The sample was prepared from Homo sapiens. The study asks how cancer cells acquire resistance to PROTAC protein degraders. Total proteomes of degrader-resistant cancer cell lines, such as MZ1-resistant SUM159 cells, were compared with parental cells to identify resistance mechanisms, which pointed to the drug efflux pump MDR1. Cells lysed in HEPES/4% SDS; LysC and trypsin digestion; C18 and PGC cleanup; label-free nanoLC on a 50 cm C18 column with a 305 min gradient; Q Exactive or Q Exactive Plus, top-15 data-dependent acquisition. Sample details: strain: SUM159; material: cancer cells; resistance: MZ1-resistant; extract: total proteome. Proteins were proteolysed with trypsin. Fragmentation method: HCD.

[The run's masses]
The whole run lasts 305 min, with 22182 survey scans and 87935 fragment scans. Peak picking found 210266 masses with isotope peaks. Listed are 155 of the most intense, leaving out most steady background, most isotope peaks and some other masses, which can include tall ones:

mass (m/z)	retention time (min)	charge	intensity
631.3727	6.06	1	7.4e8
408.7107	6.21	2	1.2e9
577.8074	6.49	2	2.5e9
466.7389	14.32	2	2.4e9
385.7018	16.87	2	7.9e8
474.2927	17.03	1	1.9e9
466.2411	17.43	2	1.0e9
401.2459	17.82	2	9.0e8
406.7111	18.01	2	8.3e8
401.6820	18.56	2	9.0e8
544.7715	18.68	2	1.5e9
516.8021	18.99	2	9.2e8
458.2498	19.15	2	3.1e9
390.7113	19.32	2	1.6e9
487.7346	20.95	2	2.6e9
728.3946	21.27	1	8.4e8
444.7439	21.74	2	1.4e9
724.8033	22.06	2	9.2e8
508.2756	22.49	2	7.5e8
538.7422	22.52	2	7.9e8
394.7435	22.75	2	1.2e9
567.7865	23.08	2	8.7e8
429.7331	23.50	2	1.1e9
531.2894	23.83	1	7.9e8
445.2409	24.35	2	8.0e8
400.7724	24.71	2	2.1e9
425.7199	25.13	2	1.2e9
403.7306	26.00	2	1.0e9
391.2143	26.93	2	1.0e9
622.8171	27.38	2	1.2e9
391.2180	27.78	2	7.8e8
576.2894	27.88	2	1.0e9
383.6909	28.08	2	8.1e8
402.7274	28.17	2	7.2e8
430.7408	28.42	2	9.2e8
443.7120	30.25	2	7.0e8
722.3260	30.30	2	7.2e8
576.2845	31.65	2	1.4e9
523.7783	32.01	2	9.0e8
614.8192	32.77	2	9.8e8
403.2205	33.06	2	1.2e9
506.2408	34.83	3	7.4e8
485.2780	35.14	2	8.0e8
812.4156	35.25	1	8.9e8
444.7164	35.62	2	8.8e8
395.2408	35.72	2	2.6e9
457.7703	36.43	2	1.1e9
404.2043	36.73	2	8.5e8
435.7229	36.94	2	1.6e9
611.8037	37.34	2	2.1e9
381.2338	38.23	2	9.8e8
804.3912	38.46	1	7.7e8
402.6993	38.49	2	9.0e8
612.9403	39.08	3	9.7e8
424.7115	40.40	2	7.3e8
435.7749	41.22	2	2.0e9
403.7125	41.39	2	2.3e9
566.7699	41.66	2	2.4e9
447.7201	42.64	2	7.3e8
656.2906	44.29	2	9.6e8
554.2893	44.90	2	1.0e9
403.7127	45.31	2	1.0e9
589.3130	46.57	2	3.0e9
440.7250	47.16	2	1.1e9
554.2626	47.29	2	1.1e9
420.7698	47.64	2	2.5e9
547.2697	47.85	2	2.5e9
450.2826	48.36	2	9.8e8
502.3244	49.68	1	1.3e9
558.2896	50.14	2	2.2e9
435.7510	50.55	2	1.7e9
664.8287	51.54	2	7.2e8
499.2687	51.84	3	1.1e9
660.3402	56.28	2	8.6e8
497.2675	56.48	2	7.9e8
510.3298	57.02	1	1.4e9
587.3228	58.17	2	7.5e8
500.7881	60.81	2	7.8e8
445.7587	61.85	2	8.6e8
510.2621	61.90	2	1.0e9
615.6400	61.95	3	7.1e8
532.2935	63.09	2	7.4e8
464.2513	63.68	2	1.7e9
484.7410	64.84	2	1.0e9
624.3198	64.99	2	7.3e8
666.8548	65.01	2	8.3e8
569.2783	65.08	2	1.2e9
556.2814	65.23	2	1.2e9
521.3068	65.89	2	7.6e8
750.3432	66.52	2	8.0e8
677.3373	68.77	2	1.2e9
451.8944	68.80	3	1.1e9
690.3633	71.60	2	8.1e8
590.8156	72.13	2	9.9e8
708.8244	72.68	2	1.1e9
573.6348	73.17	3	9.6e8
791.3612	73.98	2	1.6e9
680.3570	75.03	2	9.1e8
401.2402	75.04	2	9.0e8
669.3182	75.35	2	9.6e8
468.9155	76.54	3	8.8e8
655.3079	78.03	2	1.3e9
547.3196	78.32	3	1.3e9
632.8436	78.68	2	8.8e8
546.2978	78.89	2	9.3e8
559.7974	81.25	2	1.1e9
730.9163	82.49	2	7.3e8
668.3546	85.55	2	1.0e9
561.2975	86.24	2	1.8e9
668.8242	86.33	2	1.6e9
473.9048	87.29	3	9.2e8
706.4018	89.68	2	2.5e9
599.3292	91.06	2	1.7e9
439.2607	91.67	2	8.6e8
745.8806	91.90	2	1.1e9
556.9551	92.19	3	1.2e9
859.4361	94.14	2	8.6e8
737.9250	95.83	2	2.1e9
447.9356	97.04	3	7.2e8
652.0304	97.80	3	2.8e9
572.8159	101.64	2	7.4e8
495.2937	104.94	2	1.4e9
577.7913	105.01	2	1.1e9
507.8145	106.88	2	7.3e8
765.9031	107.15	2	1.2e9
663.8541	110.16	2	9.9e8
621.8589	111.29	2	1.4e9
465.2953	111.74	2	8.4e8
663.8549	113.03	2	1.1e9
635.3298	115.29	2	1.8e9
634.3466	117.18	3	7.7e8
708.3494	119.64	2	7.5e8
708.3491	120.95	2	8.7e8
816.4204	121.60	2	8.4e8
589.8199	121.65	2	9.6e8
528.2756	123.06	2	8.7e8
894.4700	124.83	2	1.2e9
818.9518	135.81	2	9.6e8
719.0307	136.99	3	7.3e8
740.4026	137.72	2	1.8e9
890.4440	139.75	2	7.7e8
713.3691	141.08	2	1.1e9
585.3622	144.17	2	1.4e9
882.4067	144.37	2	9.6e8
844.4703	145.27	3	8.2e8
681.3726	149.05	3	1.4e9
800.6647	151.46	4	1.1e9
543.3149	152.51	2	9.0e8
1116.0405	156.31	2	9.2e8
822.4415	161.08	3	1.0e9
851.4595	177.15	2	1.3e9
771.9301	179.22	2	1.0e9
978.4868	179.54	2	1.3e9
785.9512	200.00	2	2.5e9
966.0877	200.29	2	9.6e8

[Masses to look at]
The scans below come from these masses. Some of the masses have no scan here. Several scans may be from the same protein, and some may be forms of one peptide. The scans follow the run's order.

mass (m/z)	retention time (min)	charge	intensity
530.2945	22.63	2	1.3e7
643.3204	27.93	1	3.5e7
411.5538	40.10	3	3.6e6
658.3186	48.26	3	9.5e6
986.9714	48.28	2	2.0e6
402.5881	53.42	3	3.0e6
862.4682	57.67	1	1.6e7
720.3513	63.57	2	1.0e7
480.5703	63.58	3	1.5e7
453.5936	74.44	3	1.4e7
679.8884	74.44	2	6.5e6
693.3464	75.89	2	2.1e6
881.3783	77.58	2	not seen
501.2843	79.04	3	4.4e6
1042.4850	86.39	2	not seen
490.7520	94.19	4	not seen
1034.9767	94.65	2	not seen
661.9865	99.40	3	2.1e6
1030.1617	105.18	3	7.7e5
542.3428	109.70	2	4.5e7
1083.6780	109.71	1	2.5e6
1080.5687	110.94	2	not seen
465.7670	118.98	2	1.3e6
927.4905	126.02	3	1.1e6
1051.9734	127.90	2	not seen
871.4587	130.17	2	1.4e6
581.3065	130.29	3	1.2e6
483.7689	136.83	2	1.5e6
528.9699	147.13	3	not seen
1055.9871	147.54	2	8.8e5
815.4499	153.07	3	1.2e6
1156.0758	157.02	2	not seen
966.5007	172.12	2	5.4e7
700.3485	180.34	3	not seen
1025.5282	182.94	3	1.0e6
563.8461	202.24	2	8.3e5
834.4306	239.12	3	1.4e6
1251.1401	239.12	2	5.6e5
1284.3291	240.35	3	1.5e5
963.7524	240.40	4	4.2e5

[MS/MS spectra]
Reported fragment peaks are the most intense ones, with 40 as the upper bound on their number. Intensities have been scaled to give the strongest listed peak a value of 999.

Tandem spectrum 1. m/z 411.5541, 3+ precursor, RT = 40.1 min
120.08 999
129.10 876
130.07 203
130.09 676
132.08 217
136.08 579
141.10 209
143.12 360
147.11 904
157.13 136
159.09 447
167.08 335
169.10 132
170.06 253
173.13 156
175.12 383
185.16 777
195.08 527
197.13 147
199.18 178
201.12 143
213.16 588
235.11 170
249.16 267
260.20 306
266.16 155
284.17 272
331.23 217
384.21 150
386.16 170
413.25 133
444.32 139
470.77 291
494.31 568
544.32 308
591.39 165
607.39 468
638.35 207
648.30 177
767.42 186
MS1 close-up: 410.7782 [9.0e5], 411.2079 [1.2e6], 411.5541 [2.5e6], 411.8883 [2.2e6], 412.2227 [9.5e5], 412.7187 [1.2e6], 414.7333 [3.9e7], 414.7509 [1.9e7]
Fragment annotation: 120.08 [immonium F], 147.11 [y(1)], 129.10 [y(1)-H2O], 130.09 [y(1)-NH3], 260.20 [y(2)], 470.77 [y(8)-NH3²⁺], 331.23 [y(3)], 386.16 [b(6)-H2O²⁺], 591.39 [y(5)], 444.32 [y(4)]
Candidate: QM(+15.99)QTHFLALK
Certainty: 0.99
Protein: Uveal autoantigen with coiled-coil domains and ankyrin repeats (UACA, Q9BZF9)

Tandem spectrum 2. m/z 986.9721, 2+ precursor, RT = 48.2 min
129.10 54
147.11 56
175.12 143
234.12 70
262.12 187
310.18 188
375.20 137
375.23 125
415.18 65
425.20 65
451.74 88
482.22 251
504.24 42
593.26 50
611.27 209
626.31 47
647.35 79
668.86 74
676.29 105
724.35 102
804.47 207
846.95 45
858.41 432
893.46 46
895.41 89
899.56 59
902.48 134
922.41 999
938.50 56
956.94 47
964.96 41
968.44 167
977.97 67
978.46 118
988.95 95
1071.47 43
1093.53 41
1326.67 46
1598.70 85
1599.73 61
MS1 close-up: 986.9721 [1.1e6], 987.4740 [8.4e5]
Fragment annotation: 175.12 [y(1)], 902.48 [y(7)], 375.23 [y(3)], 978.46 [parent-NH3²⁺], 1598.70 [b(13)], 977.97 [parent-H2O²⁺], 626.31 [y(10)²⁺], 1071.47 [b(9)]
Candidate: YTISQEAYDQRQDTVR
Certainty: 0.90
Protein: Tubulin-folding cofactor B (TBCB, Q99426)

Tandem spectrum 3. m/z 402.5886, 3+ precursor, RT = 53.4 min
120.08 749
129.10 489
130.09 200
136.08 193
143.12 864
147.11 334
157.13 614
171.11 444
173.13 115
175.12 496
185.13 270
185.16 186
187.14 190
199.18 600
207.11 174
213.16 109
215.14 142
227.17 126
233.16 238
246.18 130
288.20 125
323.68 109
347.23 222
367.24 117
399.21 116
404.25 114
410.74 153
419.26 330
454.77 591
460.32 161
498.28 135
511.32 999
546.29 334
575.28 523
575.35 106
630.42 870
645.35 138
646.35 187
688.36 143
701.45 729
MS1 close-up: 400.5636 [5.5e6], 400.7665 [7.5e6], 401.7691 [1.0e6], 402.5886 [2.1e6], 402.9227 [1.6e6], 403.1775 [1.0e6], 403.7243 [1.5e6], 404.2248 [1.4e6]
Fragment annotation: 511.32 [y(10)²⁺], 157.13 [a(2)], 454.77 [y(9)²⁺], 175.12 [y(1)], 419.26 [y(8)²⁺], 185.13 [b(2)], 410.74 [y(8)-NH3²⁺]
Candidate: ALLAGPLRPAAR
Certainty: 0.90
Protein: Retrotransposon Gag-like protein 8A (RTL8A, Q9BWD3)

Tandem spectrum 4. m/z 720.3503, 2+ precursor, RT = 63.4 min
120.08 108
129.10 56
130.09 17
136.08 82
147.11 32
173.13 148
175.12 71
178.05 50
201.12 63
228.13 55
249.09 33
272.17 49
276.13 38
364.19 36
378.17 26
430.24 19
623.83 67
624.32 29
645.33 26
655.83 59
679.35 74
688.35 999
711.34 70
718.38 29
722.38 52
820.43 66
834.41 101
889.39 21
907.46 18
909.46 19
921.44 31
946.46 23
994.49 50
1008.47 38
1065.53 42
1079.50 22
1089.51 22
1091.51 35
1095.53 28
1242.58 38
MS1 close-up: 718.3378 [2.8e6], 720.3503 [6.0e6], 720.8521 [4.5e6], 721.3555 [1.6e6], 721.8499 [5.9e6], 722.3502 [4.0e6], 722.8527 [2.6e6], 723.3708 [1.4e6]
Fragment annotation: 688.35 [parent-CH4SO²⁺], 120.08 [immonium F], 175.12 [y(1)], 711.34 [parent-H2O²⁺], 623.83 [y(11)-CH4SO²⁺], 655.83 [y(11)²⁺], 946.46 [b(8)], 430.24 [y(4)-CH4SO]
Candidate: EGVREVFEM(+15.99)ATR
Certainty: 0.90
Protein: Rho-related GTP-binding protein RhoC (RHOC, P08134)

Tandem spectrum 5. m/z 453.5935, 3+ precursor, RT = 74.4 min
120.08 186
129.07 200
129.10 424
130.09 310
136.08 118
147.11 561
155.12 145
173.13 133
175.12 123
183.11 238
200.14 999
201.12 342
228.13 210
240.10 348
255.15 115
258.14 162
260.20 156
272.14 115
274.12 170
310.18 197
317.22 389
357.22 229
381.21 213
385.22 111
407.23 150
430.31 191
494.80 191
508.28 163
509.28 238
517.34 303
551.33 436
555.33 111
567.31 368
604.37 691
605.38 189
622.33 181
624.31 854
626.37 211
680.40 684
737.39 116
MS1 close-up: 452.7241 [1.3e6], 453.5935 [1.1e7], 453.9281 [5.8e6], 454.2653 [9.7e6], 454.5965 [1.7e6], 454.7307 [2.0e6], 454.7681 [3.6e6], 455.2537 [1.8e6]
Fragment annotation: 624.31 [b(5)-H2O], 604.37 [y(6)], 147.11 [y(1)], 551.33 [y(10)²⁺], 129.10 [y(1)-H2O], 317.22 [y(3)], 240.10 [b(2)-H2O], 201.12 [internal IS], 130.09 [y(1)-NH3], 517.34 [y(5)], 183.11 [internal IS-H2O], 509.28 [b(4)-H2O], 430.31 [y(4)], 494.80 [y(9)²⁺], 258.14 [internal SIG], 260.20 [y(2)], 173.13 [internal IS-CO], 737.39 [b(6)-H2O], 272.14 [internal RD], 255.15 [b(4)-H2O²⁺], 385.22 [internal LRD]
Candidate: EQLRDISSIGLK
Certainty: 0.99
Protein: Cullin-associated NEDD8-dissociated protein 1 (CAND1, Q86VP6)

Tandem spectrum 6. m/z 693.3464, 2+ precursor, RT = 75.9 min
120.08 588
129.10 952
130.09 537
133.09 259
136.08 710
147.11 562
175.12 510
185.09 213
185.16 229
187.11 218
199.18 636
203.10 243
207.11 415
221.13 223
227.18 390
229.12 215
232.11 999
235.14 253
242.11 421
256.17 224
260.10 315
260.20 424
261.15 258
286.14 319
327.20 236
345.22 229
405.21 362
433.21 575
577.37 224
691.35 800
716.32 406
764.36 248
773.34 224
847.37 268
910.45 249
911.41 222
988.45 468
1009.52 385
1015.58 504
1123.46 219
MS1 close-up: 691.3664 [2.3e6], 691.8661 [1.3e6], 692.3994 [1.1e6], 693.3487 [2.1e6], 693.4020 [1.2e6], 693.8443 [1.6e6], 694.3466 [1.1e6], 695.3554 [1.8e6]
Fragment annotation: 129.10 [y(1)-H2O], 199.18 [a(2)], 120.08 [immonium F], 147.11 [y(1)], 130.09 [y(1)-NH3], 227.18 [b(2)], 261.15 [y(2)], 764.36 [y(7)]
Candidate: LLTFM(+15.99)GM(+15.99)AVENK
Certainty: 0.90
Protein: Eukaryotic translation initiation factor 3 subunit M (EIF3M, Q7L2H7)

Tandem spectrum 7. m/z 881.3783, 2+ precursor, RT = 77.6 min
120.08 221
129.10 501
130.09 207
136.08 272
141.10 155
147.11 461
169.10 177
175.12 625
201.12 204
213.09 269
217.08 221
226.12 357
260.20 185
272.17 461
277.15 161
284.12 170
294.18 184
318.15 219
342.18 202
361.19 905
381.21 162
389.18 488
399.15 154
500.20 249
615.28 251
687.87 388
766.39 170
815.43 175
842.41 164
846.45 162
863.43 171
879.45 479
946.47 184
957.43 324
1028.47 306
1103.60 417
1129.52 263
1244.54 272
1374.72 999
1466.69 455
Fragment annotation: 129.10 [y(1)-H2O], 147.11 [y(1)], 957.43 [y(8)], 1028.47 [y(9)], 1244.54 [y(11)], 213.09 [b(2)-H2O], 1129.52 [y(10)], 615.28 [y(5)], 500.20 [b(5)-H2O], 120.08 [immonium F], 130.09 [y(1)-NH3], 294.18 [y(2)], 284.12 [b(3)-H2O], 842.41 [y(7)], 381.21 [y(3)], 277.15 [y(2)-NH3], 399.15 [b(4)-H2O]
Candidate: ETADTDTADQVM(+31.99)ASFK
Certainty: 0.90
Protein: Alpha-actinin-1 (ACTN1, P12814)

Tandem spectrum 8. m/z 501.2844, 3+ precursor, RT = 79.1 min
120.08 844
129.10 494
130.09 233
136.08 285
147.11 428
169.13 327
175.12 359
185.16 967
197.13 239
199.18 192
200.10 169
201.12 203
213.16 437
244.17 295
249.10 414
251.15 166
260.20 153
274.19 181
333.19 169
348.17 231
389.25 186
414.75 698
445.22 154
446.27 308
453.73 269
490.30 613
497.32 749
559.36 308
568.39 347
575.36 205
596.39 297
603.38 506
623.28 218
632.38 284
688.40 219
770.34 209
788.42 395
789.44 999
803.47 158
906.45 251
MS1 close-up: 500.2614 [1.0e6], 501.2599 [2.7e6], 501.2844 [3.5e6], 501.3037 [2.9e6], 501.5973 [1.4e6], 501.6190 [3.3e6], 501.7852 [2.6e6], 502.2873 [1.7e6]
Fragment annotation: 129.10 [y(1)-H2O], 147.11 [y(1)], 249.10 [b(2)], 130.09 [y(1)-NH3], 348.17 [b(3)], 445.22 [b(4)]
Candidate: (-17.03)-QHVPLEQVEALKK
Certainty: 0.90
Protein: Uveal autoantigen with coiled-coil domains and ankyrin repeats (UACA, Q9BZF9)
Probably mixed in: LHEENFEITTLR, 3+, precursor 501.26. Ions: 175.12 [y(1)], 251.15 [b(2)], 389.25 [y(3)], 490.30 [y(4)], 603.38 [y(5)], 623.28 [b(5)], 770.34 [b(6)]

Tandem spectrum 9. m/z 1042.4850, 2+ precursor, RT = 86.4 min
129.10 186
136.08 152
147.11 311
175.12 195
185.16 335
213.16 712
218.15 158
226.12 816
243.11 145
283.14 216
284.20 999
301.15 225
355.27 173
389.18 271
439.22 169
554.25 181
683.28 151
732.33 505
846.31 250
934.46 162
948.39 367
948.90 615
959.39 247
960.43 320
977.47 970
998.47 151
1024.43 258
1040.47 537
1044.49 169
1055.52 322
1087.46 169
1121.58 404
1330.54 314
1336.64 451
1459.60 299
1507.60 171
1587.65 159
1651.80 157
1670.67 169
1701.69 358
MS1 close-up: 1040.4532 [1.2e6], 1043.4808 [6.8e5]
Fragment annotation: 284.20 [b(3)], 213.16 [b(2)], 1701.69 [y(13)], 185.16 [a(2)], 1330.54 [y(10)], 147.11 [y(1)], 1459.60 [y(11)], 846.31 [y(6)], 959.39 [y(7)], 129.10 [y(1)-H2O], 554.25 [y(4)], 439.22 [y(3)], 1087.46 [y(8)], 1587.65 [y(12)], 136.08 [immonium Y], 683.28 [y(5)]
Candidate: VLAVNQENEQLM(+31.99)EDYEK
Certainty: 0.90
Protein: Alpha-actinin-1 (ACTN1, P12814)

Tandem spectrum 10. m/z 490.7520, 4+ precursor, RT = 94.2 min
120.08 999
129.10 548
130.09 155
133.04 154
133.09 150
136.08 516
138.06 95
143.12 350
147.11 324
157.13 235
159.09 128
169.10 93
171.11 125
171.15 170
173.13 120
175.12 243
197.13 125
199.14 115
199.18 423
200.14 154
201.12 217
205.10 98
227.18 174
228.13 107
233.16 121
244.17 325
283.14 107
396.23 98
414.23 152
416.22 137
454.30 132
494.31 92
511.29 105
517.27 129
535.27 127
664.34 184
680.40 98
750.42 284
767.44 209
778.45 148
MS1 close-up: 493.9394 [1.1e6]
Fragment annotation: 120.08 [immonium F], 129.10 [y(1)-H2O], 244.17 [y(2)], 147.11 [y(1)], 750.42 [y(7)-NH3], 767.44 [y(7)], 130.09 [y(1)-NH3], 133.04 [immonium C(cam)], 414.23 [b(4)], 283.14 [b(3)-H2O], 511.29 [b(5)], 396.23 [b(4)-H2O], 680.40 [y(6)], 494.31 [y(4)]
Candidate: DGKLPFC(+57.02)AM(+15.99)GVSSVIHPK selected as M+1
Certainty: 0.90
Protein: Oxygen-dependent coproporphyrinogen-III oxidase, mitochondrial (CPOX, P36551)

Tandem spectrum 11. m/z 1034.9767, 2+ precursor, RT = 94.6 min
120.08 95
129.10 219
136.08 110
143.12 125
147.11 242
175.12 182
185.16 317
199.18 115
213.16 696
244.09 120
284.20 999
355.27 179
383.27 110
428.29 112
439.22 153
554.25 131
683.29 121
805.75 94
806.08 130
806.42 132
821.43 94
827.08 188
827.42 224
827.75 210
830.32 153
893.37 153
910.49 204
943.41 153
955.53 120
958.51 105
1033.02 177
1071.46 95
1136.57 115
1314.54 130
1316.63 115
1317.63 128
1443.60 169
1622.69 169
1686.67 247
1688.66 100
Against scan 9, the neutral mass is about 15.02 Da lighter. Recurring here: that scan's b(2), b(3), y(1), y(3), y(4) and y(5). Moved by the same mass: that scan's y(13) to 1686.67.
Fragment annotation: 284.20 [b(3)], 213.16 [b(2)], 185.16 [a(2)], 1686.67 [y(13)], 147.11 [y(1)], 129.10 [y(1)-H2O], 355.27 [a(4)], 1443.60 [y(11)], 893.37 [y(14)²⁺], 439.22 [y(3)], 943.41 [y(7)], 830.32 [y(6)], 554.25 [y(4)], 1314.54 [y(10)], 683.29 [y(5)], 244.09 [internal N(+0.98)Q], 383.27 [b(4)], 136.08 [immonium Y], 1071.46 [y(8)]
Candidate: VLAVN(+0.98)QENEQLM(+15.99)EDYEK
Certainty: 0.85
Other possibilities: VLAVNQ(+0.98)ENEQLM(+15.99)EDYEK (0.10)
Positional isomers that this scan does not fully resolve.
Protein: Alpha-actinin-1 (ACTN1, P12814)

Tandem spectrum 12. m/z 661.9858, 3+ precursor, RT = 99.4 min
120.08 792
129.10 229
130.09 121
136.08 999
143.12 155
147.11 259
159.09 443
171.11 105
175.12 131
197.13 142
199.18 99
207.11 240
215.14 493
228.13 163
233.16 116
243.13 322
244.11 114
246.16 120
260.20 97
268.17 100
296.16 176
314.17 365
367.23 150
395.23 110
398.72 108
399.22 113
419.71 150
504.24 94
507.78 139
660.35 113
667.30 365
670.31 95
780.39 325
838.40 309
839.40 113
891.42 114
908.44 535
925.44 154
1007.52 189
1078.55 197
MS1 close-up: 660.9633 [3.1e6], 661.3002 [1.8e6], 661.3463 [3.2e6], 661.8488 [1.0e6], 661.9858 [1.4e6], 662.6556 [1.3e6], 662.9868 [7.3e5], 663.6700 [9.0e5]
Fragment annotation: nothing assigned
Candidate: unassigned

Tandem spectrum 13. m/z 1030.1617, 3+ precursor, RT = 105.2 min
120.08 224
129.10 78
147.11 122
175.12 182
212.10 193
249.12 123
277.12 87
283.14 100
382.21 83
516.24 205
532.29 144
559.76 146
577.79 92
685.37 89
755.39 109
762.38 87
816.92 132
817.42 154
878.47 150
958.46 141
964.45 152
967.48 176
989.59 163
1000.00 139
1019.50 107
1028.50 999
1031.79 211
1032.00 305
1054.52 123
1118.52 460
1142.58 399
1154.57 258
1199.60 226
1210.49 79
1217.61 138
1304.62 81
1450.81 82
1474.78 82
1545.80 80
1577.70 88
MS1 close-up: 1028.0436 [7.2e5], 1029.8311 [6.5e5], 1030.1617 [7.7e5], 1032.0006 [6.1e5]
Fragment annotation: 1028.50 [b(21)²⁺], 1118.52 [y(10)], 1142.58 [b(11)], 1199.60 [b(12)], 516.24 [y(9)²⁺], 212.10 [internal PN], 175.12 [y(1)], 967.48 [y(9)-CH4SO], 559.76 [y(10)²⁺], 532.29 [y(4)], 958.46 [b(9)], 1054.52 [y(10)-CH4SO], 755.39 [b(15)²⁺], 1019.50 [b(21)-H2O²⁺], 685.37 [b(6)], 1577.70 [y(15)], 762.38 [y(6)], 382.21 [internal LGPN], 1304.62 [y(12)]
Candidate: RTLNAEGTDALGPNVDGTSVSPGDTEPM(+15.99)IR selected as M+2
Certainty: 0.85
Protein: Cytospin-B (SPECC1, Q5M775)

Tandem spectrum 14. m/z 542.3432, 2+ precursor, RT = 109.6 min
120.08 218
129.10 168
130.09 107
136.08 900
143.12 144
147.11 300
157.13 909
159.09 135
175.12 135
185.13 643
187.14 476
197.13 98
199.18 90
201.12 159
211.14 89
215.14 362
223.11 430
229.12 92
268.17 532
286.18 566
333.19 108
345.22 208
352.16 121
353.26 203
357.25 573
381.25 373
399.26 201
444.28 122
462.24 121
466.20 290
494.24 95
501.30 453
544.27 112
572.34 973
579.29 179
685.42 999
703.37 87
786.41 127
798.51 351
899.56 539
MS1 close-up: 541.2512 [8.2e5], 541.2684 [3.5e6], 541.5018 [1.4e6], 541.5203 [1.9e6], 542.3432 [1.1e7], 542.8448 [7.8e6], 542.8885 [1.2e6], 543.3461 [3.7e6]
Fragment annotation: 685.42 [y(7)], 572.34 [y(6)], 157.13 [a(2)], 185.13 [b(2)], 357.25 [y(3)], 286.18 [b(3)], 899.56 [y(9)], 268.17 [b(3)-H2O], 187.14 [internal LT-CO], 501.30 [y(5)], 381.25 [b(4)-H2O], 215.14 [internal LT], 798.51 [y(8)], 147.11 [y(1)], 399.26 [b(4)], 129.10 [y(1)-H2O], 444.28 [y(4)], 130.09 [y(1)-NH3], 197.13 [internal LT-H2O], 211.14 [internal PL]
Candidate: ALTLIAGSPLK
Certainty: 0.99
Protein: Cullin-associated NEDD8-dissociated protein 1 (CAND1, Q86VP6)

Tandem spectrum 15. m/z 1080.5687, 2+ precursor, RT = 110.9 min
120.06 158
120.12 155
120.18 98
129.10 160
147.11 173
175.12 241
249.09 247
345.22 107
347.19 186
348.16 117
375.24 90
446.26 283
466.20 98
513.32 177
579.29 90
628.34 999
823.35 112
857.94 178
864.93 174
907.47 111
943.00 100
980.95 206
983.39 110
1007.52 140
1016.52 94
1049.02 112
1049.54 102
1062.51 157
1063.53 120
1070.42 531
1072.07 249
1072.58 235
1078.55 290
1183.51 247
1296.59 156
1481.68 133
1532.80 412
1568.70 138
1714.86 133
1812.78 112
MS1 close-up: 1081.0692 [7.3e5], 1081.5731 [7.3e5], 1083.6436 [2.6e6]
Fragment annotation: 628.34 [b(5)], 1532.80 [y(14)], 446.26 [y(4)], 347.19 [y(3)], 857.94 [b(15)²⁺], 513.32 [b(4)], 147.11 [y(1)], 129.10 [y(1)-H2O], 1007.52 [b(18)²⁺], 1714.86 [b(15)], 907.47 [b(16)²⁺], 943.00 [b(17)²⁺]
Candidate: LRKDDPLTNLNTAFDVAEK
Certainty: 0.90
Protein: Alpha-actinin-1 (ACTN1, P12814)
Probably mixed in: M(+15.99)TVDESGQLISC(+57.02)SMDDTVR, 2+, precursor 1080.47. Ions: 175.12 [y(1)], 249.09 [b(2)], 348.16 [b(3)], 375.24 [y(3)], 983.39 [y(8)], 1070.42 [y(9)], 1183.51 [y(10)], 1296.59 [y(11)], 1481.68 [y(13)], 1568.70 [y(14)], 1812.78 [y(16)]

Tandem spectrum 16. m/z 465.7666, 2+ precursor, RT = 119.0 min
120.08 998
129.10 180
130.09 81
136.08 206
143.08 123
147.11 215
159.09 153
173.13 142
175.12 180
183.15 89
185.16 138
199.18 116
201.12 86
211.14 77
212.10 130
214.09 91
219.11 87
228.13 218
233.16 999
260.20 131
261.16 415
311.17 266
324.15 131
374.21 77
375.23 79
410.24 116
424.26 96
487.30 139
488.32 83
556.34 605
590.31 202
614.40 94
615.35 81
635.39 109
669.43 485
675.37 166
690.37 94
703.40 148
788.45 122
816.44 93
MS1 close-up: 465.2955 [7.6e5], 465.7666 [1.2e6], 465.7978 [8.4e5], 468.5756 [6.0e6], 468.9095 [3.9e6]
Fragment annotation: 228.13 [b(3)], 147.11 [y(1)], 590.31 [y(6)], 129.10 [y(1)-H2O], 703.40 [y(7)], 130.09 [y(1)-NH3], 375.23 [y(3)]
Candidate: IGGIGASEVK
Certainty: 0.90
Protein: Alpha-tectorin (TECTA, O75443)

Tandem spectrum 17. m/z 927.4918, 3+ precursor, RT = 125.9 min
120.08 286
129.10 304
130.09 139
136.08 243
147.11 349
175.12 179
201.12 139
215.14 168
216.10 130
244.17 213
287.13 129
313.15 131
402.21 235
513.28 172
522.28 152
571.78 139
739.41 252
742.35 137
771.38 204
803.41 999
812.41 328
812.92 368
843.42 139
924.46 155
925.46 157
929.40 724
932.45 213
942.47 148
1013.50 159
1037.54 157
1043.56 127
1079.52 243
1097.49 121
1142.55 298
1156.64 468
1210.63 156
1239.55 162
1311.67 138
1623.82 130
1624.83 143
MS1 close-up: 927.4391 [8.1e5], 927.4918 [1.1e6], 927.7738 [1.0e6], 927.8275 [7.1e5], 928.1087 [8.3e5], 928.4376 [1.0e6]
Fragment annotation: 803.41 [y(14)-H2O²⁺], 1156.64 [b(10)], 812.92 [y(14)²⁺+i], 147.11 [y(1)], 812.41 [y(14)²⁺], 129.10 [y(1)-H2O], 136.08 [immonium Y], 513.28 [b(9)-H2O²⁺], 1210.63 [y(10)], 522.28 [b(9)²⁺], 1624.83 [y(14)+i], 130.09 [y(1)-NH3], 1311.67 [y(11)], 313.15 [internal PSQ], 1623.82 [y(14)], 1043.56 [b(9)]
Candidate: SM(+15.99)LRPLELSLPSQTSYSENEILKK selected as M+1
Certainty: 0.60
Protein: Uveal autoantigen with coiled-coil domains and ankyrin repeats (UACA, Q9BZF9), if the peptide is right

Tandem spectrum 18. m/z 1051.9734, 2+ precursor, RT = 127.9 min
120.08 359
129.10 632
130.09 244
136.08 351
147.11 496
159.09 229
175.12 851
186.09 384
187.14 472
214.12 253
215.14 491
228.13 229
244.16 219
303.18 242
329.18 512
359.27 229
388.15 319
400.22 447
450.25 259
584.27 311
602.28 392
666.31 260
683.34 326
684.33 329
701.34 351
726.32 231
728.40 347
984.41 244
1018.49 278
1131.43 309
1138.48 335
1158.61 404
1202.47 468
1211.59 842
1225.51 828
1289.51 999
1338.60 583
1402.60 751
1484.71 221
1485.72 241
Fragment annotation: 1289.51 [y(10)], 175.12 [y(1)], 1225.51 [y(10)-CH4SO], 1402.60 [y(11)], 1338.60 [y(11)-CH4SO], 329.18 [b(3)], 215.14 [b(2)], 187.14 [a(2)], 1202.47 [y(9)], 400.22 [b(4)], 602.28 [b(6)], 186.09 [internal NA], 120.08 [immonium F], 701.34 [b(7)], 1138.48 [y(9)-CH4SO], 684.33 [b(7)-NH3], 683.34 [b(7)-H2O], 388.15 [internal NASD], 584.27 [b(6)-H2O], 1131.43 [y(8)], 450.25 [y(3)], 984.41 [y(7)], 303.18 [y(2)], 726.32 [y(5)], 228.13 [internal LN]
Candidate: TLNASDVLSAM(+15.99)EEM(+15.99)EFQR
Certainty: 0.99
Protein: DNA polymerase epsilon subunit 3 (POLE3, Q9NRF9)

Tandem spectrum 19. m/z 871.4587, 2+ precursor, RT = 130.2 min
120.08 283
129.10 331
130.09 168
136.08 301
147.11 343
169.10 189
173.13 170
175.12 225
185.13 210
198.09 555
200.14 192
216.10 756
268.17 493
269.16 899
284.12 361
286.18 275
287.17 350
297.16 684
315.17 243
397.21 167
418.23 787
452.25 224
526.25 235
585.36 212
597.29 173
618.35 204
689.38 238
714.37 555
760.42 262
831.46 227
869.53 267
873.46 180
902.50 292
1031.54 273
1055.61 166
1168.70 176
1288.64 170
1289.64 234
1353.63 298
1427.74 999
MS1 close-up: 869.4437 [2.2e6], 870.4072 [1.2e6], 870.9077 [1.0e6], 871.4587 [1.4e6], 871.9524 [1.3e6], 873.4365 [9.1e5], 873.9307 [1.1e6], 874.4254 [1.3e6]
Fragment annotation: 1427.74 [y(15)], 418.23 [y(4)], 216.10 [b(3)], 297.16 [b(4)-H2O], 198.09 [b(3)-H2O], 714.37 [y(15)²⁺], 268.17 [internal VPA], 284.12 [internal PAD], 287.17 [a(4)], 147.11 [y(1)], 129.10 [y(1)-H2O], 902.50 [y(10)], 1031.54 [y(11)], 760.42 [y(8)], 315.17 [b(4)], 689.38 [y(7)], 526.25 [internal PADLE], 831.46 [y(9)], 618.35 [y(6)], 169.10 [internal PA], 597.29 [internal PADLEA], 130.09 [y(1)-NH3], 397.21 [internal PADL]
Candidate: GGTVPADLEAAAASLPSSK
Certainty: 0.90
Protein: Mitotic spindle assembly checkpoint protein MAD1 (MAD1L1, Q9Y6D9)

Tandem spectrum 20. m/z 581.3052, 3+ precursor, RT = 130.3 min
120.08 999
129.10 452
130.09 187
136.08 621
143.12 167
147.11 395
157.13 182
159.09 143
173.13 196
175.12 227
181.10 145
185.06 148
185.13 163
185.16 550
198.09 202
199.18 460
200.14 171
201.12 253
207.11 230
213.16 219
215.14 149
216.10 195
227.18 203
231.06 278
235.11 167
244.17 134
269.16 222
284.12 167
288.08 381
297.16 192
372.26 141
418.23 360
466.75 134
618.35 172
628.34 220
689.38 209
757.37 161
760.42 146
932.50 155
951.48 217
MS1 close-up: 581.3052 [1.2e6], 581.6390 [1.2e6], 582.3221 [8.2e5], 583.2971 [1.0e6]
The same neutral mass as scan 19, at another charge and at about the same time. Shared peaks include scan 19's b(3), y(1), y(4), y(6), y(7) and y(8).
Fragment annotation: 129.10 [y(1)-H2O], 147.11 [y(1)], 418.23 [y(4)], 689.38 [y(7)], 198.09 [b(3)-H2O], 216.10 [b(3)], 297.16 [b(4)-H2O], 130.09 [y(1)-NH3], 618.35 [y(6)], 284.12 [internal PAD], 760.42 [y(8)]
Candidate: GGTVPADLEAAAASLPSSK
Certainty: 0.90
Protein: Mitotic spindle assembly checkpoint protein MAD1 (MAD1L1, Q9Y6D9)

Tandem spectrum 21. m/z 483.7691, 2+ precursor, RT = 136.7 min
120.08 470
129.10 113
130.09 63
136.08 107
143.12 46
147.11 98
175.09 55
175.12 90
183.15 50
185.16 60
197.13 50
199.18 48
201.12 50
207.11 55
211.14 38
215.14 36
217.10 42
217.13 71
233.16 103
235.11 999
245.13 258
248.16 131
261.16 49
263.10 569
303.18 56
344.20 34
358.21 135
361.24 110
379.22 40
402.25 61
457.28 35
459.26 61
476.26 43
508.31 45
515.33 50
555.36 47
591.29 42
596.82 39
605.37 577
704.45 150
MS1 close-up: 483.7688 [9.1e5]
Fragment annotation: 235.11 [a(2)], 605.37 [y(5)], 263.10 [b(2)], 120.08 [immonium F], 245.13 [internal PF], 358.21 [internal PFI], 248.16 [y(2)], 129.10 [y(1)-H2O], 361.24 [y(3)], 233.16 [internal FI-CO], 147.11 [y(1)], 217.13 [internal PF-CO], 130.09 [y(1)-NH3], 459.26 [internal PFIT], 303.18 [y(5)²⁺], 197.13 [internal VP], 261.16 [internal FI], 508.31 [y(4)], 215.14 [internal IT], 457.28 [internal VPFI], 344.20 [internal FVP]
Candidate: DFVPFITK
Certainty: 0.99
Protein: Tuberin (TSC2, P49815)

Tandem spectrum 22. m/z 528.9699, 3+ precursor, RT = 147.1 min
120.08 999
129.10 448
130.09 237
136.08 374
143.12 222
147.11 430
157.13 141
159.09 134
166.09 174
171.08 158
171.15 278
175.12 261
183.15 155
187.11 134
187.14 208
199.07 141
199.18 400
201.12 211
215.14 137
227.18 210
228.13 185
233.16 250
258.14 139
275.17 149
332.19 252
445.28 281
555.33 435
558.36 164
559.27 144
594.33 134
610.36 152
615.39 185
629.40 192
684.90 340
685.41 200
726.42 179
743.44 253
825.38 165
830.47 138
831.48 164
Fragment annotation: 129.10 [y(1)-H2O], 147.11 [y(1)], 743.44 [y(6)], 130.09 [y(1)-NH3], 615.39 [y(5)], 726.42 [y(6)-NH3], 275.17 [y(2)], 559.27 [b(5)], 258.14 [y(2)-NH3]
Candidate: QTSEILAVQNLLQK
Certainty: 0.90
Protein: Uveal autoantigen with coiled-coil domains and ankyrin repeats (UACA, Q9BZF9)

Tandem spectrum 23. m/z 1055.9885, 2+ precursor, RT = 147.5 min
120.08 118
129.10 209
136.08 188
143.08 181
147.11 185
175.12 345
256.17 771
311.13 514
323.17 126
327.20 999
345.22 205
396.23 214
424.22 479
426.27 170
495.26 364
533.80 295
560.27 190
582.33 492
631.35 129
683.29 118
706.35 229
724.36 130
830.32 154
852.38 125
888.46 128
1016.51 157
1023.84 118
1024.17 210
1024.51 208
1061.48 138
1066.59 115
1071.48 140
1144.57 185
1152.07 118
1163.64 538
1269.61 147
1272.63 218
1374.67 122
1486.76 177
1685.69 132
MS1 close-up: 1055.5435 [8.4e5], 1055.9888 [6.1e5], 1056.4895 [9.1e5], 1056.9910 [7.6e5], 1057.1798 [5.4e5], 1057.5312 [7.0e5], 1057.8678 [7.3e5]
Compared with scan 11, the neutral mass is about 42.02 Da heavier. Recurring here: scan 11's y(1), y(5) and y(6).
Fragment annotation: 327.20 [b(3)], 256.17 [b(2)], 129.10 [y(1)-H2O], 136.08 [immonium Y], 147.11 [y(1)], 143.08 [b(1)], 426.27 [b(4)], 830.32 [y(6)], 1685.69 [y(13)], 683.29 [y(5)]
Candidate: (+43.01)-VLAVNQENEQLM(+15.99)EDYEK
Certainty: 0.85
Protein: Alpha-actinin-1 (ACTN1, P12814)

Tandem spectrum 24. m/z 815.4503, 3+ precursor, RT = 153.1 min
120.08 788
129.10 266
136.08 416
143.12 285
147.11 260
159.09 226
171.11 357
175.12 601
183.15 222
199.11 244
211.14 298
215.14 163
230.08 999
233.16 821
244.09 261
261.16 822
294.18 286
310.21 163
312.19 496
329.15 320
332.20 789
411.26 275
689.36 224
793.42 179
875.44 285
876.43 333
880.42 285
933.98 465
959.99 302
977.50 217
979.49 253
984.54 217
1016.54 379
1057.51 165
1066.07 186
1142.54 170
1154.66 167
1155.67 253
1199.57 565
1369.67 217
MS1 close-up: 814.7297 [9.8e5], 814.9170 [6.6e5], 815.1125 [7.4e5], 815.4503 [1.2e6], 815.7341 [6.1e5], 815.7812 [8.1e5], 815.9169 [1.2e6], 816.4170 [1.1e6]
Fragment annotation: 175.12 [y(1)], 312.19 [b(3)], 1016.54 [y(17)²⁺], 171.11 [a(2)], 959.99 [y(16)²⁺], 294.18 [b(3)-H2O], 411.26 [b(4)], 199.11 [b(2)], 984.54 [y(17)-CH4SO²⁺], 1066.07 [y(18)²⁺], 310.21 [internal PLV]
Candidate: TPLVLATQM(+15.99)SRPTIC(+57.02)QLLIDR selected as M+2
Certainty: 0.90
Protein: Uveal autoantigen with coiled-coil domains and ankyrin repeats (UACA, Q9BZF9)

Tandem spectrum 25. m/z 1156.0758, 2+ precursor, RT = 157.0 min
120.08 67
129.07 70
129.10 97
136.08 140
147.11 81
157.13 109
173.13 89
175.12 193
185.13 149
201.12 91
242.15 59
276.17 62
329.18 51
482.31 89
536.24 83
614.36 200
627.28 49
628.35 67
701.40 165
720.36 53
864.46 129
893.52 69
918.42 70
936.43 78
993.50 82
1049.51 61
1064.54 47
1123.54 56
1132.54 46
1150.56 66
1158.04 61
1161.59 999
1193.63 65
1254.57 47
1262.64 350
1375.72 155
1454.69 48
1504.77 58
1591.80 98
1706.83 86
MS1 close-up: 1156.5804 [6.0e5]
Fragment annotation: 1161.59 [y(10)], 1262.64 [y(11)], 614.36 [y(5)], 175.12 [y(1)], 701.40 [y(6)], 1375.72 [y(12)], 185.13 [b(2)], 136.08 [immonium Y], 864.46 [y(7)], 157.13 [a(2)], 1591.80 [y(14)], 1706.83 [y(15)], 993.50 [y(8)], 936.43 [b(9)], 918.42 [b(9)-H2O], 1150.56 [b(11)], 276.17 [y(2)], 1049.51 [b(10)], 242.15 [internal QL], 1504.77 [y(13)], 720.36 [b(7)], 1064.54 [y(9)], 1132.54 [b(11)-H2O]
Candidate: AILGSYDSELTPAEYSPQLTR
Certainty: 0.99
Protein: Mitotic spindle assembly checkpoint protein MAD1 (MAD1L1, Q9Y6D9)

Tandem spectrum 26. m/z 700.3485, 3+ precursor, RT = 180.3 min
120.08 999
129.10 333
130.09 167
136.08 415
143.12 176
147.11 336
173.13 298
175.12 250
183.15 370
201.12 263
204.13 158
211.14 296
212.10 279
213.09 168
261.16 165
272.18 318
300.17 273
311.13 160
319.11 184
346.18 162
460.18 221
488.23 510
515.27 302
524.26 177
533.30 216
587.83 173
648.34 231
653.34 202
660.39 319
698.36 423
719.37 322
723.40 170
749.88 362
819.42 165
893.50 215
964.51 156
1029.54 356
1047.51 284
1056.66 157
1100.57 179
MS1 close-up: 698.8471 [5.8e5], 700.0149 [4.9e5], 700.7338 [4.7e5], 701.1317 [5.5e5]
Fragment annotation: 120.08 [immonium F], 749.88 [y(14)²⁺], 1047.51 [y(9)], 175.12 [y(1)], 319.11 [b(3)], 524.26 [y(9)²⁺]
Candidate: GM(+15.99)NLPAPPGVTPDDLDAFVR selected as M+1
Certainty: 0.50
Protein: Coiled-coil and C2 domain-containing protein 1B (CC2D1B, Q5T0F9), if the peptide is right

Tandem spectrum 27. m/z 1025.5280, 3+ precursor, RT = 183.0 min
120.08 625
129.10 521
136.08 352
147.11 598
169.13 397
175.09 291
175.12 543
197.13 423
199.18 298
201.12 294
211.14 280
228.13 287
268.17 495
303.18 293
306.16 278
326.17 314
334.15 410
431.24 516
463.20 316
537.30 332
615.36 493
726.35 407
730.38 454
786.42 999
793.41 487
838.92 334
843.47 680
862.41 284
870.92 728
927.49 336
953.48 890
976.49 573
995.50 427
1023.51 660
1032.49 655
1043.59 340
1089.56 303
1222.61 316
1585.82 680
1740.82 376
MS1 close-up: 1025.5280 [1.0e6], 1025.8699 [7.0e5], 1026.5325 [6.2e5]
Fragment annotation: 953.48 [b(9)], 1585.82 [y(14)], 843.47 [y(7)], 175.12 [y(1)], 431.24 [y(3)], 268.17 [internal VPA], 615.36 [y(5)], 793.41 [y(14)²⁺], 730.38 [y(6)], 1043.59 [y(9)], 537.30 [internal PATPVA], 1222.61 [b(12)], 303.18 [y(2)], 228.13 [b(2)]
Candidate: VQPVM(+15.99)APDVPATPVAPTESQTVLDALQQR
Certainty: 0.90
Protein: Coiled-coil and C2 domain-containing protein 1B (CC2D1B, Q5T0F9)

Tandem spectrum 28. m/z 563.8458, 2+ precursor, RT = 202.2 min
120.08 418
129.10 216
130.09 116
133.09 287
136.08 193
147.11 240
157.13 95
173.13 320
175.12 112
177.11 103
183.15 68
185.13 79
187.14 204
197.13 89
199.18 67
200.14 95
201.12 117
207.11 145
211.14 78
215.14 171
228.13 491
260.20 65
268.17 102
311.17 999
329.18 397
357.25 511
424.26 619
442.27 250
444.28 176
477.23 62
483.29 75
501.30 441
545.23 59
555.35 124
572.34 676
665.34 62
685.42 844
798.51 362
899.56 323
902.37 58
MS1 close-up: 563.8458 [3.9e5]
Relative to scan 14, this peptide measures about 43.01 Da heavier. Recurring here: that scan's y(1), y(3), y(4), y(5), y(6), y(7), y(8) and y(9). Shifted by that mass: that scan's b(2) to 228.13, b(3) to 329.18, b(4) to 442.27.
Fragment annotation: 311.17 [b(3)-H2O], 685.42 [y(7)], 572.34 [y(6)], 424.26 [b(4)-H2O], 357.25 [y(3)], 228.13 [b(2)], 501.30 [y(5)], 329.18 [b(3)], 798.51 [y(8)], 899.56 [y(9)], 442.27 [b(4)], 147.11 [y(1)], 129.10 [y(1)-H2O], 187.14 [internal LT-CO], 444.28 [y(4)], 215.14 [internal LT], 555.35 [b(5)], 130.09 [y(1)-NH3], 157.13 [internal IA-CO], 200.14 [a(2)], 197.13 [internal LT-H2O], 185.13 [internal IA], 211.14 [internal PL], 483.29 [y(5)-H2O], 183.15 [internal PL-CO], 260.20 [y(2)]
Candidate: (+43.01)-ALTLIAGSPLK
Certainty: 0.90
Protein: Cullin-associated NEDD8-dissociated protein 1 (CAND1, Q86VP6)

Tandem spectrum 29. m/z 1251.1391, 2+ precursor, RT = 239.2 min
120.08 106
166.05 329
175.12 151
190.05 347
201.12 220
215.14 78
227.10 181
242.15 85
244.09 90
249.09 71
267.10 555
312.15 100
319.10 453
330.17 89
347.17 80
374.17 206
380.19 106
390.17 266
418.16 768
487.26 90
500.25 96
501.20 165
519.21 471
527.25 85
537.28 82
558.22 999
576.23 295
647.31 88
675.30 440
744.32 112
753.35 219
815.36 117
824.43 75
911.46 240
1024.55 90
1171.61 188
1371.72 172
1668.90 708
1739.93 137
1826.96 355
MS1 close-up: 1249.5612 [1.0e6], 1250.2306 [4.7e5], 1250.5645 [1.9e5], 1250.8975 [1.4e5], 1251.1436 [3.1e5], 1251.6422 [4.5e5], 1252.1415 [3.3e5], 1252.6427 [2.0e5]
Fragment annotation: 558.22 [b(5)-H2O], 418.16 [b(3)], 1668.90 [y(15)], 519.21 [b(4)], 319.10 [b(2)], 675.30 [b(6)], 1826.96 [y(17)], 190.05 [b(1)], 576.23 [b(5)], 390.17 [a(3)], 911.46 [y(8)], 201.12 [internal VT], 1171.61 [y(10)], 1371.72 [y(12)], 501.20 [b(4)-H2O], 175.12 [y(1)], 1739.93 [y(16)], 815.36 [b(8)-H2O], 744.32 [b(7)-H2O], 120.08 [immonium F], 312.15 [internal EVT-H2O], 1024.55 [y(9)], 330.17 [internal EVT], 647.31 [a(6)], 537.28 [y(4)], 824.43 [y(7)]
Candidate: (+42.01)-M(+15.99)EVTGVSAPTVTVFISSSLNTFR
Certainty: 0.99
Protein: Tubulin-folding cofactor B (TBCB, Q99426)

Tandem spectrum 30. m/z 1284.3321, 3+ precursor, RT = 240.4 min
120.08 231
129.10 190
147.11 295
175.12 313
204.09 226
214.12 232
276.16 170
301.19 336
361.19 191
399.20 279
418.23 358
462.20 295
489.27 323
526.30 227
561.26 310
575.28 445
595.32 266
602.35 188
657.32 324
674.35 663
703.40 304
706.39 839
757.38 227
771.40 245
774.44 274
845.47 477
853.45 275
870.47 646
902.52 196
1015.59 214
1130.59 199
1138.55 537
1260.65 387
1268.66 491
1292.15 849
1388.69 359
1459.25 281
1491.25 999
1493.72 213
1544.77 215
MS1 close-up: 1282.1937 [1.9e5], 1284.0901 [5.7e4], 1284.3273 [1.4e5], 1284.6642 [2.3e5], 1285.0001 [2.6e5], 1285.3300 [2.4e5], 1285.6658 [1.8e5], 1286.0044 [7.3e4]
Fragment annotation: 1491.25 [y(30)²⁺], 1292.15 [y(26)²⁺], 674.35 [b(6)], 870.47 [b(8)], 1138.55 [y(23)²⁺], 1268.66 [b(12)], 845.47 [y(9)], 1388.69 [y(14)], 418.23 [y(4)], 657.32 [b(6)-NH3], 489.27 [y(5)], 561.26 [b(5)], 703.40 [y(7)], 147.11 [y(1)], 462.20 [internal NFAE], 1459.25 [y(30)-CH4SO²⁺], 399.20 [internal PPGF], 853.45 [b(8)-NH3], 774.44 [y(8)], 595.32 [internal PVPPGF], 771.40 [b(7)], 214.12 [b(2)], 120.08 [immonium F], 1544.77 [y(16)], 1015.59 [y(11)], 1130.59 [y(12)], 361.19 [b(3)], 129.10 [y(1)-H2O], 602.35 [y(6)], 276.16 [y(2)]
Candidate: VNFAELPVPPGFPPIPGLESTM(+15.99)GVEEDAVAATLAAAEK
Certainty: 0.90
Protein: Coiled-coil and C2 domain-containing protein 1B (CC2D1B, Q5T0F9)

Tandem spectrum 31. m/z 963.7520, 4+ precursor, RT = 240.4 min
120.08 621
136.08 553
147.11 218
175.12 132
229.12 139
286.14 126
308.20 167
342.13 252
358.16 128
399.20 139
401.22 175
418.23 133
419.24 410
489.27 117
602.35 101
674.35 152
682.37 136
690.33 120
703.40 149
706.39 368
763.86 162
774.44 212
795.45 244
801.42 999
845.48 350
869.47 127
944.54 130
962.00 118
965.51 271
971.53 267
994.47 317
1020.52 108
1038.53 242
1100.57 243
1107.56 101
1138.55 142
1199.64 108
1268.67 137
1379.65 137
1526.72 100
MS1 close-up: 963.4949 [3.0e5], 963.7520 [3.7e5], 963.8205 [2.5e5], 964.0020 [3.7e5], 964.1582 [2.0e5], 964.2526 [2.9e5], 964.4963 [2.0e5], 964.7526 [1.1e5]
Fragment annotation: 120.08 [immonium F], 845.48 [y(9)], 147.11 [y(1)], 774.44 [y(8)], 308.20 [internal PPI], 674.35 [b(6)], 703.40 [y(7)], 1138.55 [y(23)²⁺], 399.20 [internal PPGF], 1268.67 [b(12)], 418.23 [y(4)], 944.54 [y(10)], 358.16 [internal VEE], 286.14 [internal GVE], 489.27 [y(5)], 602.35 [y(6)]
Candidate: VNFAELPVPPGFPPIPGLESTM(+15.99)GVEEDAVAATLAAAEK selected as M+1
Certainty: 0.80
Other possibilities: VNFAELPVPPGFPPIP(+15.99)GLESTMGVEEDAVAATLAAAEK selected as M+1 (0.10)
Positional isomers that this scan does not fully resolve.
Protein: Coiled-coil and C2 domain-containing protein 1B (CC2D1B, Q5T0F9)

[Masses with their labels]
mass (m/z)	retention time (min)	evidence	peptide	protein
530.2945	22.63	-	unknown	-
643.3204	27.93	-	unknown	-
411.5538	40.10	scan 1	QM(+15.99)QTHFLALK	UACA
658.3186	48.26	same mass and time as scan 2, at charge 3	YTISQEAYDQRQDTVR	TBCB
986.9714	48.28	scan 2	YTISQEAYDQRQDTVR	TBCB
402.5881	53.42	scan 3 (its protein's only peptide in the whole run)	ALLAGPLRPAAR	RTL8A (rests on one peptide)
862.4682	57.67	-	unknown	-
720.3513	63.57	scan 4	EGVREVFEM(+15.99)ATR	RHOC
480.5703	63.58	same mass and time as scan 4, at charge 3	EGVREVFEM(+15.99)ATR	RHOC
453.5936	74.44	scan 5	EQLRDISSIGLK	CAND1
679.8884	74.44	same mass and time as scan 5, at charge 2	EQLRDISSIGLK	CAND1
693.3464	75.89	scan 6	LLTFM(+15.99)GM(+15.99)AVENK	EIF3M
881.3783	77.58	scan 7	ETADTDTADQVM(+31.99)ASFK	ACTN1
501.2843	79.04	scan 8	(-17.03)-QHVPLEQVEALKK	UACA
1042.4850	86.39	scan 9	VLAVNQENEQLM(+31.99)EDYEK	ACTN1
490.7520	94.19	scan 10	DGKLPFC(+57.02)AM(+15.99)GVSSVIHPK selected as M+1	CPOX
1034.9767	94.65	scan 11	VLAVN(+0.98)QENEQLM(+15.99)EDYEK (site uncertain)	ACTN1
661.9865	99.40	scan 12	unknown	-
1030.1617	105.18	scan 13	RTLNAEGTDALGPNVDGTSVSPGDTEPM(+15.99)IR selected as M+2	SPECC1
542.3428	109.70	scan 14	ALTLIAGSPLK	CAND1
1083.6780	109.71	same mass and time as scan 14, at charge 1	ALTLIAGSPLK	CAND1
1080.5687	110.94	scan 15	LRKDDPLTNLNTAFDVAEK	ACTN1
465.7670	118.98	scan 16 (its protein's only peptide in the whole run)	IGGIGASEVK	TECTA (rests on one peptide)
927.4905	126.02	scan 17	SM(+15.99)LRPLELSLPSQTSYSENEILKK selected as M+1 (uncertain)	UACA, if the peptide is right
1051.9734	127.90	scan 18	TLNASDVLSAM(+15.99)EEM(+15.99)EFQR	POLE3
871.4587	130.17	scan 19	GGTVPADLEAAAASLPSSK	MAD1L1
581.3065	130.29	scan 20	GGTVPADLEAAAASLPSSK	MAD1L1
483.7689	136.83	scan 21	DFVPFITK	TSC2
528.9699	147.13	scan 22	QTSEILAVQNLLQK	UACA
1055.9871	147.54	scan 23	(+43.01)-VLAVNQENEQLM(+15.99)EDYEK	ACTN1
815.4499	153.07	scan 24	TPLVLATQM(+15.99)SRPTIC(+57.02)QLLIDR selected as M+2	UACA
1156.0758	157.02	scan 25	AILGSYDSELTPAEYSPQLTR	MAD1L1
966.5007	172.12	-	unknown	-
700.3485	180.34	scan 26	GM(+15.99)NLPAPPGVTPDDLDAFVR selected as M+1 (only a guess)	CC2D1B, if the peptide is right
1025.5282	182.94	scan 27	VQPVM(+15.99)APDVPATPVAPTESQTVLDALQQR	CC2D1B
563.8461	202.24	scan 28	(+43.01)-ALTLIAGSPLK	CAND1
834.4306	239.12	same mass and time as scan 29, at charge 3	(+42.01)-M(+15.99)EVTGVSAPTVTVFISSSLNTFR	TBCB
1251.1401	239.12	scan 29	(+42.01)-M(+15.99)EVTGVSAPTVTVFISSSLNTFR	TBCB
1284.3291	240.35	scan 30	VNFAELPVPPGFPPIPGLESTM(+15.99)GVEEDAVAATLAAAEK	CC2D1B
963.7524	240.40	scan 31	VNFAELPVPPGFPPIPGLESTM(+15.99)GVEEDAVAATLAAAEK selected as M+1 (site uncertain)	CC2D1B

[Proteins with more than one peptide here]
- Scans 1, 8, 22 and 24: 4 peptides of Uveal autoantigen with coiled-coil domains and ankyrin repeats (UACA, Q9BZF9). These scans cover residues 169-189, 515-524 and 1096-1122 of its 1416 residues. Scan 17 may belong here too.
- Scans 2 and 29: 2 peptides of Tubulin-folding cofactor B (TBCB, Q99426). These scans cover residues 1-23 and 107-122 of its 244 residues.
- Scans 5, 14 and 28: 2 peptides of Cullin-associated NEDD8-dissociated protein 1 (CAND1, Q86VP6). These scans cover residues 100-111 and 631-641 of its 1230 residues.
- Scans 7, 9, 11, 15 and 23: 3 peptides of Alpha-actinin-1 (ACTN1, P12814). These scans cover residues 196-214, 265-281 and 819-834 of its 892 residues.
- Scans 19, 20 and 25: 2 peptides of Mitotic spindle assembly checkpoint protein MAD1 (MAD1L1, Q9Y6D9). These scans cover residues 413-433 and 581-599 of its 718 residues.
- Scans 27, 30 and 31: 2 peptides of Coiled-coil and C2 domain-containing protein 1B (CC2D1B, Q5T0F9). These scans cover residues 363-391 and 434-471 of its 858 residues. Scan 26 may belong here too.